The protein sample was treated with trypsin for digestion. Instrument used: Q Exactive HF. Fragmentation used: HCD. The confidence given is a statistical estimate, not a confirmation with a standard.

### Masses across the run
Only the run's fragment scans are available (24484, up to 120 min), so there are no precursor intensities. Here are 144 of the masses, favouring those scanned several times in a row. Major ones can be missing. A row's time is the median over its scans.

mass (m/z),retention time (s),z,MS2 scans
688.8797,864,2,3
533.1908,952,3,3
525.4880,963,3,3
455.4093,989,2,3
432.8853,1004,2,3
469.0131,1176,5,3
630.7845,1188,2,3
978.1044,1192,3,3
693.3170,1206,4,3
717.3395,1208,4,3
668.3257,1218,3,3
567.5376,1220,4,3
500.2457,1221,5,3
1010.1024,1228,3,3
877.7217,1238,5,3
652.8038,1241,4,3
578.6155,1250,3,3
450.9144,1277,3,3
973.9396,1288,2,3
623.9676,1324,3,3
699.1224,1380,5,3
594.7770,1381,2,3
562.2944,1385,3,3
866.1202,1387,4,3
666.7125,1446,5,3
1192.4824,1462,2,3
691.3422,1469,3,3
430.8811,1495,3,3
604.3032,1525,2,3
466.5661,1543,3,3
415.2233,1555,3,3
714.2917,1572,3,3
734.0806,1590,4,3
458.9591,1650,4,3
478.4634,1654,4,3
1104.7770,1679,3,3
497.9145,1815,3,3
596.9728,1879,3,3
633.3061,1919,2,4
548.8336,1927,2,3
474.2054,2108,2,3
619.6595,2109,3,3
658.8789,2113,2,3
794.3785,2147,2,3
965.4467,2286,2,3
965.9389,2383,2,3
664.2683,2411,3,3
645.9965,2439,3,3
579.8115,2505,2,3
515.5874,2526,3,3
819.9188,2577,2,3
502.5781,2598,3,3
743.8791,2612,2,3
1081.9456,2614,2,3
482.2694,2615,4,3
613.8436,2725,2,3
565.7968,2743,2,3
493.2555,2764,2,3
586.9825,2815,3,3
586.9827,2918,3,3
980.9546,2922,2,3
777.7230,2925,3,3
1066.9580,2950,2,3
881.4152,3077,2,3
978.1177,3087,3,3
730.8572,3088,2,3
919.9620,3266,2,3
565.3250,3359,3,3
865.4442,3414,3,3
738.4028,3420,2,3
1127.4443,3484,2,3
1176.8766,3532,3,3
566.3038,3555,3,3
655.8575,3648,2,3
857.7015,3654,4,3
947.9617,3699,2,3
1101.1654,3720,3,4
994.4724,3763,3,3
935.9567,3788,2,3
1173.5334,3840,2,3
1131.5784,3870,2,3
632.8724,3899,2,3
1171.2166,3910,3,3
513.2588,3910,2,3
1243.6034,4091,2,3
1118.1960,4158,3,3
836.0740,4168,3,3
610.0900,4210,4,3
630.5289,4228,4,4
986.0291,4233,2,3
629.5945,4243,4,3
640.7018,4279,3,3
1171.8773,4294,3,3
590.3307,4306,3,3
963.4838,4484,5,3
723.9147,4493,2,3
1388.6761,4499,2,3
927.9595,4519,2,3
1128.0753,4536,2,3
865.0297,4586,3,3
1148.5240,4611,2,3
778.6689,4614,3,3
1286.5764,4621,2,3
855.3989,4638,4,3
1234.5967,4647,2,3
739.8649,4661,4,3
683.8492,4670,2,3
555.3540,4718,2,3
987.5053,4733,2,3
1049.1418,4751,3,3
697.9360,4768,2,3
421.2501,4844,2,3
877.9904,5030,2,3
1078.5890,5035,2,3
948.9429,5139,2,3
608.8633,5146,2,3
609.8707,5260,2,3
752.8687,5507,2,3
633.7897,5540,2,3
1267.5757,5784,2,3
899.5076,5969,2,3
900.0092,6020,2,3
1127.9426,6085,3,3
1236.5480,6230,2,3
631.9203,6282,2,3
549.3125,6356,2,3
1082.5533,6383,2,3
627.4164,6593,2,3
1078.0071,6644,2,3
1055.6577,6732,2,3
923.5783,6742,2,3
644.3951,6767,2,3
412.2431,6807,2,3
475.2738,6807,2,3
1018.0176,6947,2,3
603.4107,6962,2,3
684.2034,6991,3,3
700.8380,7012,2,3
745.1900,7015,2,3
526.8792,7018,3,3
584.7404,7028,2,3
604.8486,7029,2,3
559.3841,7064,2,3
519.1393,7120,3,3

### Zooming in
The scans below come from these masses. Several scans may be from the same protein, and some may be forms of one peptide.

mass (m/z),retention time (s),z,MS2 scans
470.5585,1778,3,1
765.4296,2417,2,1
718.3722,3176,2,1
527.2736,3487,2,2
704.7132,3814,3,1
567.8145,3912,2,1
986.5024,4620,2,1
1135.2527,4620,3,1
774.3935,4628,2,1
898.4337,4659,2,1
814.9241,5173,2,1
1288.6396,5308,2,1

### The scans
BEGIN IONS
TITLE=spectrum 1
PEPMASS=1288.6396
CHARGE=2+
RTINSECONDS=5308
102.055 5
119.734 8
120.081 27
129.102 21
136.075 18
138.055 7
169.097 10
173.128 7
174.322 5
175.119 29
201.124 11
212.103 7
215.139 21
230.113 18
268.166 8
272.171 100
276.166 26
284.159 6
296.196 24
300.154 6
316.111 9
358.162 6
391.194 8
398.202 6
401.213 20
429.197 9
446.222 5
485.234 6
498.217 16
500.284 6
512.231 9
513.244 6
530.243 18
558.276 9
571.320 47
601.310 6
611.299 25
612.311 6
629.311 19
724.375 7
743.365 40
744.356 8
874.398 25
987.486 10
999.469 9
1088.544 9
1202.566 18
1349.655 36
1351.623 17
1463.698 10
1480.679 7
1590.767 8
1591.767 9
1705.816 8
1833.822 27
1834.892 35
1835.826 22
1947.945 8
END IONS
Fragment annotation: 175.119 is y1 | 272.171 is y2 | 401.213 is y3 | 500.284 is y4 | 571.320 is y5 | 743.365 is y7 | 874.398 is y8 | 987.486 is y9 | 1088.544 is y10 | 1202.566 is y11 | 1349.655 is y12 | 1590.767 is y14 | 1705.816 is y15 | 201.124 is b2 | 558.276 is b5 | 629.311 is b6 | 296.196 is b3-18 | 611.299 is b6-18 | 724.375 is b7-18 | 173.128 is a2 | 215.139 is int TI | 300.154 is int DAI | 316.111 is int EDA | 358.162 is int IED | 429.197 is int IEDA | 102.055 is imm E | 120.081 is imm F | 1591.767 is y14 isotope
Leading candidate: VTIEDAIGADQIFNTLMGDAVEPR isolated at M+1
Posterior probability: 80%
Not ruled out: VTIEDAIGADQ(deam)IFNTLMGDAVEPR, 5%

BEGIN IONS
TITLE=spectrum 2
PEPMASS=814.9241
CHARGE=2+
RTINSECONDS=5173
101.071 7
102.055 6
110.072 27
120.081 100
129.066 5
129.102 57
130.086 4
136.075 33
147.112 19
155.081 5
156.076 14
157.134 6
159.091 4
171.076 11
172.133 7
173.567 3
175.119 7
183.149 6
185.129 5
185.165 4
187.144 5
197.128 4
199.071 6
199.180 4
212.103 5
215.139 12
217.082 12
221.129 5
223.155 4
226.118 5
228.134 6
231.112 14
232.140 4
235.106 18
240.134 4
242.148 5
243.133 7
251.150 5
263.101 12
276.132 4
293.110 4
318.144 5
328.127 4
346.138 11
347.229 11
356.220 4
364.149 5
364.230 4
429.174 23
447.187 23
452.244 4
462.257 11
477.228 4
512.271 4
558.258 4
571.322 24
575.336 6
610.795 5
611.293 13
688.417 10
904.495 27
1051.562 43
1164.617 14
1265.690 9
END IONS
Fragment annotation: 147.112 is y1 | 347.229 is y3 | 462.257 is y4 | 575.336 is y5 | 688.417 is y6 | 904.495 is y8 | 1051.562 is y9 | 1265.690 is y11 | 217.082 is b2 | 364.149 is b3 | 129.102 is y1-18 | 130.086 is y1-17 | 199.071 is b2-18 | 346.138 is b3-18 | 447.187 is b4-18 | 102.055 is a1 | 187.144 is int TL-28 | 197.128 is int TL-18 | 215.139 is int TL | 235.106 is int SF | 243.133 is int EL | 356.220 is int ELL | 120.081 is imm F
Leading candidate: ESFTLFSELLDSIK
Posterior probability: 99%
Not ruled out: n/a

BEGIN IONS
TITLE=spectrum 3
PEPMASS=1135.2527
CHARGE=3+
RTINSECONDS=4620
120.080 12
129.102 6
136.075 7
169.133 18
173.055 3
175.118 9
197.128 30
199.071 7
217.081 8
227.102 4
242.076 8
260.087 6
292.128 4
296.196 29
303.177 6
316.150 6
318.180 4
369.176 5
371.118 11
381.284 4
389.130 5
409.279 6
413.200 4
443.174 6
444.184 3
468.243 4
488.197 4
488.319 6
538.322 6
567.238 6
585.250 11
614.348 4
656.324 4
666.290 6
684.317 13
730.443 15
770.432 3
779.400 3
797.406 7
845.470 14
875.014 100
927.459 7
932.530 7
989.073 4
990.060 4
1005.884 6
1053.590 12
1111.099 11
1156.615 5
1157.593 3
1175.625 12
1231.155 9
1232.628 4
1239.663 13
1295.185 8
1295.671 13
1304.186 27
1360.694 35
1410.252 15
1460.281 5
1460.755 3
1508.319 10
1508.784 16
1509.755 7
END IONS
Fragment annotation: 175.118 is y1 | 488.319 is y4 | 730.443 is y6 | 845.470 is y7 | 1156.615 is y10 | 875.014 is y15(2+) | 932.530 is y16(2+) | 989.073 is y17(2+) | 1053.590 is y18(2+) | 1111.099 is y19(2+) | 1175.625 is y20(2+) | 1239.663 is y21(2+) | 1304.186 is y22(2+) | 1410.252 is y24(2+) | 1508.319 is y26(2+) | 173.055 is b2 | 260.087 is b3 | 389.130 is b4 | 585.250 is b6 | 684.317 is b7 | 797.406 is b8 | 242.076 is b3-18 | 371.118 is b4-18 | 567.238 is b6-18 | 656.324 is a7 | 169.133 is int PV-28 | 197.128 is int PV | 199.071 is int SE-18 | 217.081 is int SE | 227.102 is int EP | 296.196 is int PVV | 409.279 is int PVVI | 413.200 is int SEPV | 538.322 is int PVVIE
Leading candidate: GDSEPVVIEQEDEIDPILLRPVDDLELTVR
Posterior probability: 99%
Not ruled out: n/a

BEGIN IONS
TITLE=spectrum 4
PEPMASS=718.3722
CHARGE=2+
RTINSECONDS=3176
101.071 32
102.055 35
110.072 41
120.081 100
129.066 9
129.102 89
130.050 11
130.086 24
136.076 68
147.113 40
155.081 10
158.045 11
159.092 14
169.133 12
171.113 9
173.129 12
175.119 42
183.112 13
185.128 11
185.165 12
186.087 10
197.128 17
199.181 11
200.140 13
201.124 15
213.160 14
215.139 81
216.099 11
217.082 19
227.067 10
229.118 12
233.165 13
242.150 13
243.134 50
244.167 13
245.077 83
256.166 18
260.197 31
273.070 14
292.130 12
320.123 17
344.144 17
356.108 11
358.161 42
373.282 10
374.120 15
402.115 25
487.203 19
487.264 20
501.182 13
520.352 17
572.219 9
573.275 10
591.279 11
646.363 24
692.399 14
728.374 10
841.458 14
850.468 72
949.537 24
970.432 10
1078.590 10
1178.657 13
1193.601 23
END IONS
Fragment annotation: 147.113 is y1 | 260.197 is y2 | 373.282 is y3 | 520.352 is y4 | 692.399 is y6 | 850.468 is y8 | 949.537 is y9 | 1193.601 is y11 | 243.134 is b2 | 358.161 is b3 | 487.203 is b4 | 129.102 is y1-18 | 130.086 is y1-17 | 215.139 is a2 | 216.099 is int GTG | 320.123 is int GDF | 344.144 is int DEV | 356.108 is int EDE-18 | 374.120 is int EDE | 102.055 is imm E | 120.081 is imm F
Leading candidate: LEDEVGTGDFILK
Posterior probability: 99%
Not ruled out: n/a

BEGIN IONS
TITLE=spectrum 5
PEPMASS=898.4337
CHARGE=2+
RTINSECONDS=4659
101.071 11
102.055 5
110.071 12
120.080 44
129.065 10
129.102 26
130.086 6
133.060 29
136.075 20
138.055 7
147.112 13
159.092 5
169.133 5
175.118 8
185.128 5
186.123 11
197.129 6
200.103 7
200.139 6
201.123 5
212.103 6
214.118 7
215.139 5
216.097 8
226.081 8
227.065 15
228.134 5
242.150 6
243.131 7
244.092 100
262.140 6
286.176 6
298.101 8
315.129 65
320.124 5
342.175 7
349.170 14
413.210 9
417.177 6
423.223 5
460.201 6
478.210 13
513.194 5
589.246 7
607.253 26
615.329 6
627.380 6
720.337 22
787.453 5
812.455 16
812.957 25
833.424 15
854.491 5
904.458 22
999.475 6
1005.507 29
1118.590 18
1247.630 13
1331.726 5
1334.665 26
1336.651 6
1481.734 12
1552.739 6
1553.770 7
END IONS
Fragment annotation: 147.112 is y1 | 262.140 is y2 | 349.170 is y3 | 478.210 is y4 | 607.253 is y5 | 720.337 is y6 | 833.424 is y7 | 904.458 is y8 | 1005.507 is y9 | 1118.590 is y10 | 1247.630 is y11 | 1334.665 is y12 | 1481.734 is y13 | 244.092 is b2 | 315.129 is b3 | 129.102 is y1-18 | 130.086 is y1-17 | 460.201 is y4-18 | 589.246 is y5-18 | 226.081 is b2-18 | 227.065 is b2-17 | 298.101 is b3-17 | 216.097 is a2 | 185.128 is int AL | 197.129 is int LT-18 | 200.103 is int QA | 215.139 is int LT | 243.131 is int EL | 286.176 is int LTA | 101.071 is imm Q | 102.055 is imm E | 120.080 is imm F
Leading candidate: DQAFSELTALIEESDK
Posterior probability: 99%
Not ruled out: n/a

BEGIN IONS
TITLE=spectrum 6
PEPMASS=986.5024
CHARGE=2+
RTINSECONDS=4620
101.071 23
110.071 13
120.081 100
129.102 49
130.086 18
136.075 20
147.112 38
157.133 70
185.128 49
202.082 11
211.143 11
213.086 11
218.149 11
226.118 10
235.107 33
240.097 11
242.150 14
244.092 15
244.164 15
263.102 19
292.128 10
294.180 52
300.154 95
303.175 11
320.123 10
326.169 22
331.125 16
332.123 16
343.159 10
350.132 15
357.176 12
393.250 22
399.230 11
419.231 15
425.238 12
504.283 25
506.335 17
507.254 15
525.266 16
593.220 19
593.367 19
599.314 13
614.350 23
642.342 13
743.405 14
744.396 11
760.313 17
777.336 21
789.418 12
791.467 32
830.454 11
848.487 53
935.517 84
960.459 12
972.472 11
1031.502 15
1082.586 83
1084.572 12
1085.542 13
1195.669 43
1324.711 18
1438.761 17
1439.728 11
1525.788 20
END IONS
Fragment annotation: 147.112 is y1 | 294.180 is y2 | 393.250 is y3 | 506.335 is y4 | 593.367 is y5 | 791.467 is y7 | 848.487 is y8 | 935.517 is y9 | 1082.586 is y10 | 1195.669 is y11 | 1324.711 is y12 | 1438.761 is y13 | 1525.788 is y14 | 185.128 is b2 | 300.154 is b3 | 777.336 is b7 | 129.102 is y1-18 | 130.086 is y1-17 | 760.313 is b7-17 | 157.133 is a2 | 202.082 is int SN | 235.107 is int FS | 244.092 is int NE | 263.102 is int DF | 292.128 is int FSG | 331.125 is int SNE | 332.123 is int DFS-18 | 343.159 is int SGPT | 350.132 is int DFS | 357.176 is int NEL | 120.081 is imm F
Leading candidate: AIDFSNELFSGPTSLVFK
Posterior probability: 90%
Not ruled out: n/a

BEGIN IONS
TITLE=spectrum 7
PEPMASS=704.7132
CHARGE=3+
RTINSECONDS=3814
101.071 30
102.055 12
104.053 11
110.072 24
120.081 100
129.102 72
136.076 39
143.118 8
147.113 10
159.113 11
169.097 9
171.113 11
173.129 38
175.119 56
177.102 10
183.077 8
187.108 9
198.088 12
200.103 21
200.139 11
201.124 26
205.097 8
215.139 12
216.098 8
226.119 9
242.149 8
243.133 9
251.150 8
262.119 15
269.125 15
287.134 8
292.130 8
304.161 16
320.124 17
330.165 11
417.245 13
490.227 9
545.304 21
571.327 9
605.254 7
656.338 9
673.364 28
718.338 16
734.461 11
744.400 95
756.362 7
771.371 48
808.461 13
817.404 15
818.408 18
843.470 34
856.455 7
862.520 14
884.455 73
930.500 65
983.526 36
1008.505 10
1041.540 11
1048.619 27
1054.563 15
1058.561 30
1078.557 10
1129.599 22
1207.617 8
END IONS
Fragment annotation: 175.119 is y1 | 304.161 is y2 | 417.245 is y3 | 545.304 is y4 | 673.364 is y5 | 744.400 is y6 | 843.470 is y7 | 930.500 is y8 | 1058.561 is y9 | 1129.599 is y10 | 771.371 is b7 | 884.455 is b8 | 983.526 is b9 | 1054.563 is b10 | 287.134 is y2-17 | 656.338 is y5-17 | 1041.540 is y9-17 | 169.097 is b3-18(2+) | 856.455 is a8 | 143.118 is int VA-28 | 159.113 is int SV-28 | 171.113 is int VA | 187.108 is int SV | 198.088 is int QS-18 | 200.103 is int AQ | 215.139 is int EL-28 | 216.098 is int QS | 242.149 is int QL | 243.133 is int EL | 101.071 is imm Q | 102.055 is imm E | 104.053 is imm M
Leading candidate: KPELDGMLVAQSVAQQLER
Posterior probability: 99%
Not ruled out: n/a

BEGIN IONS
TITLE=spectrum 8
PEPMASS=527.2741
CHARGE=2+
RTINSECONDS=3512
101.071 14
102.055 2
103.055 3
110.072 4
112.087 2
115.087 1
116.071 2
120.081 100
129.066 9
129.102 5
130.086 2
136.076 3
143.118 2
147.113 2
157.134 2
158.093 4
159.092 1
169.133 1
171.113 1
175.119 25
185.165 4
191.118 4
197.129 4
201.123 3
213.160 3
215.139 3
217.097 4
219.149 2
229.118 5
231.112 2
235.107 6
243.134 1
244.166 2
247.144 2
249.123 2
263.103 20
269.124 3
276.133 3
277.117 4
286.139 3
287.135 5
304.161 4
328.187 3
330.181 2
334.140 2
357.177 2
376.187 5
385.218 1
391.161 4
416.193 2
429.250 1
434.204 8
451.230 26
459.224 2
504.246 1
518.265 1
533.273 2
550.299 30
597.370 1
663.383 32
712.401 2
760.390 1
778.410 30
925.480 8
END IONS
Fragment annotation: 175.119 is y1 | 304.161 is y2 | 451.230 is y3 | 550.299 is y4 | 663.383 is y5 | 778.410 is y6 | 925.480 is y7 | 129.066 is b2 | 276.133 is b3 | 391.161 is b4 | 504.246 is b5 | 158.093 is y1-17 | 287.135 is y2-17 | 434.204 is y3-17 | 533.273 is y4-17 | 101.071 is a2 | 518.265 is precursor-18(2+) | 185.165 is int LV-28 | 201.123 is int DL-28 | 213.160 is int LV | 219.149 is int VF-28 | 229.118 is int DL | 235.107 is int FD-28 | 247.144 is int VF | 249.123 is int FE-28 | 263.103 is int FD | 277.117 is int FE | 328.187 is int DLV | 334.140 is int AFD | 376.187 is int FDL | 102.055 is imm E | 112.087 is imm R-17 | 120.081 is imm F
Leading candidate: GAFDLVFER
Posterior probability: 99%
Not ruled out: n/a

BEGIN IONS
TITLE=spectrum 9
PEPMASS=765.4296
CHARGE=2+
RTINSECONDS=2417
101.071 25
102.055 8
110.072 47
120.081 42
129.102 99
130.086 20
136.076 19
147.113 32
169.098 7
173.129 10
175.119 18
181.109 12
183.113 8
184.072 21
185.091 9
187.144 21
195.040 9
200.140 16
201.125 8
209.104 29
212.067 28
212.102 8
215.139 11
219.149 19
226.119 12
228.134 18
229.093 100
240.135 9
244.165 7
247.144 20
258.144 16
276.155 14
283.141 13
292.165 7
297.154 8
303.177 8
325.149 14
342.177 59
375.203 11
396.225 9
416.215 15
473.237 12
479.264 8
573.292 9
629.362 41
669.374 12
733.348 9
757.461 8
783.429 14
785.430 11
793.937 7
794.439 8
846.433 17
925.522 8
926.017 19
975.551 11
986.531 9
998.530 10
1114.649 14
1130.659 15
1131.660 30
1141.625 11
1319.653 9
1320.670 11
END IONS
Fragment annotation: 147.113 is y1 | 276.155 is y2 | 1114.649 is y11 | 200.140 is b2 | 416.215 is b4 | 473.237 is b5 | 1141.625 is b12 | 129.102 is y1-18 | 130.086 is y1-17 | 258.144 is y2-18 | 183.113 is b2-17 | 101.071 is imm Q | 102.055 is imm E
Leading candidate: KATN(deam)GQALTLAAIEK
Posterior probability: 85%
Not ruled out: n/a

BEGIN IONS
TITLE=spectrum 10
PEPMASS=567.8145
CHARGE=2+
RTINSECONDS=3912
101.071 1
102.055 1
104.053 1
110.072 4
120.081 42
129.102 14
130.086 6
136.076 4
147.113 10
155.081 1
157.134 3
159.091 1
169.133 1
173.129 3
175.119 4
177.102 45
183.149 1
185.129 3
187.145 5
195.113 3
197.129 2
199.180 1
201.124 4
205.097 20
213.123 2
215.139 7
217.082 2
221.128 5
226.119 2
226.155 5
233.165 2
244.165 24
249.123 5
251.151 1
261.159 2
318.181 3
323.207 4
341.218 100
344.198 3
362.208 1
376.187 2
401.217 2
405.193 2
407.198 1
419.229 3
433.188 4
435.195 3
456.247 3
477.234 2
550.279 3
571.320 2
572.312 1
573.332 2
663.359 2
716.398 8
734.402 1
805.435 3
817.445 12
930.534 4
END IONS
Fragment annotation: 147.113 is y1 | 244.165 is y2 | 341.218 is y3 | 456.247 is y4 | 716.398 is y6 | 817.445 is y7 | 930.534 is y8 | 205.097 is b2 | 318.181 is b3 | 419.229 is b4 | 129.102 is y1-18 | 130.086 is y1-17 | 226.155 is y2-18 | 323.207 is y3-18 | 401.217 is b4-18 | 177.102 is a2 | 187.145 is int LT-28 | 195.113 is int PP | 197.129 is int LT-18 | 215.139 is int LT | 221.128 is int TF-28 | 233.165 is int FL-28 | 249.123 is int TF | 261.159 is int FL | 344.198 is int FLT-18 | 362.208 is int FLT | 376.187 is int FLD | 477.234 is int TFLD | 120.081 is imm F
Leading candidate: GFLTFLDPPK
Posterior probability: 99%
Not ruled out: n/a

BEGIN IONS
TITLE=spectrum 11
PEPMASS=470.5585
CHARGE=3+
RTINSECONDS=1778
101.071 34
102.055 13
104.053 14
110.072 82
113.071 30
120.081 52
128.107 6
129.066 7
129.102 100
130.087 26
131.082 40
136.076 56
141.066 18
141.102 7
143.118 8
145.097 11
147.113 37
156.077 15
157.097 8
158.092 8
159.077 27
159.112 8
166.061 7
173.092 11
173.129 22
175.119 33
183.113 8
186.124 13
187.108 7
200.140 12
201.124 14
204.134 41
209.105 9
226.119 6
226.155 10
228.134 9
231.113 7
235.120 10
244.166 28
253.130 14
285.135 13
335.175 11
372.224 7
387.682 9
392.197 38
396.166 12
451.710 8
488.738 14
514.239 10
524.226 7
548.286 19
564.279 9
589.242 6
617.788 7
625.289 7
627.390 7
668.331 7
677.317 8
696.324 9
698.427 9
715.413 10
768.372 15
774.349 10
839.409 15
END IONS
Fragment annotation: 147.113 is y1 | 204.134 is y2 | 335.175 is y3 | 392.197 is y4 | 548.286 is y6 | 768.372 is y8 | 839.409 is y9 | 488.738 is y10(2+) | 159.077 is b2 | 129.102 is y1-18 | 130.087 is y1-17 | 186.124 is y2-18 | 187.108 is y2-17 | 617.788 is y12-17(2+) | 141.066 is b2-18 | 131.082 is a2 | 129.066 is int AG | 157.097 is int GV | 209.105 is int HA | 285.135 is int FH | 514.239 is int TQFH | 101.071 is imm Q | 104.053 is imm M | 110.072 is imm H | 120.081 is imm F | 136.076 is imm Y
Leading candidate: GTQFHAGYGVGMGK
Posterior probability: 99%
Not ruled out: n/a

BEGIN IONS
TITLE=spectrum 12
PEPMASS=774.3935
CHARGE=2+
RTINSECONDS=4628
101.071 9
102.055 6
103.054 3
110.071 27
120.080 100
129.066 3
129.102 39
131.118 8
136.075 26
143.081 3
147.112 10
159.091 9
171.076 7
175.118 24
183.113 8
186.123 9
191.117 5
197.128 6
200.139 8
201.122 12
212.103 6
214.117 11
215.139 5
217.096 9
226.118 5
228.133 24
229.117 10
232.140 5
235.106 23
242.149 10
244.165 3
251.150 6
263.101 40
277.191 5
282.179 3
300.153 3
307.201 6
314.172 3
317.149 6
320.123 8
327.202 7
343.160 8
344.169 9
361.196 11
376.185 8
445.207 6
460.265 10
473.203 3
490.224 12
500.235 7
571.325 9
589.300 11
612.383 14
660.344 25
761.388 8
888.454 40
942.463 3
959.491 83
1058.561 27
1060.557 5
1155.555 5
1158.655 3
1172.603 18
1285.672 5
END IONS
Fragment annotation: 175.118 is y1 | 361.196 is y2 | 460.265 is y3 | 1058.561 is y9 | 1172.603 is y10 | 1285.672 is y11 | 263.101 is b2 | 376.185 is b3 | 490.224 is b4 | 589.300 is b5 | 888.454 is b8 | 959.491 is b9 | 344.169 is y2-17 | 473.203 is b4-17 | 942.463 is b9-17 | 235.106 is a2 | 186.123 is int NV-28 | 200.139 is int LN-28 | 201.122 is int DL-28 | 214.117 is int NV | 228.133 is int LN | 229.117 is int DL | 300.153 is int ADI | 314.172 is int IAE | 327.202 is int LNV | 343.160 is int DLN | 102.055 is imm E | 120.080 is imm F | 159.091 is imm W
Leading candidate: FDLNVADIAEVWR
Posterior probability: 90%
Not ruled out: n/a

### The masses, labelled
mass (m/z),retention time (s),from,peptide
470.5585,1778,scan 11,GTQFHAGYGVGMGK
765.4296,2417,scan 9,KATN(deam)GQALTLAAIEK
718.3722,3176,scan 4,LEDEVGTGDFILK
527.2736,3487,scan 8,GAFDLVFER
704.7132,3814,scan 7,KPELDGMLVAQSVAQQLER
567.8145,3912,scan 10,GFLTFLDPPK
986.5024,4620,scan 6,AIDFSNELFSGPTSLVFK
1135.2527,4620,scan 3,GDSEPVVIEQEDEIDPILLRPVDDLELTVR
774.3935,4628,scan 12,FDLNVADIAEVWR
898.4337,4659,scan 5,DQAFSELTALIEESDK
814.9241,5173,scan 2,ESFTLFSELLDSIK
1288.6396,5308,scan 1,VTIEDAIGADQIFNTLMGDAVEPR isolated at M+1 (uncertain)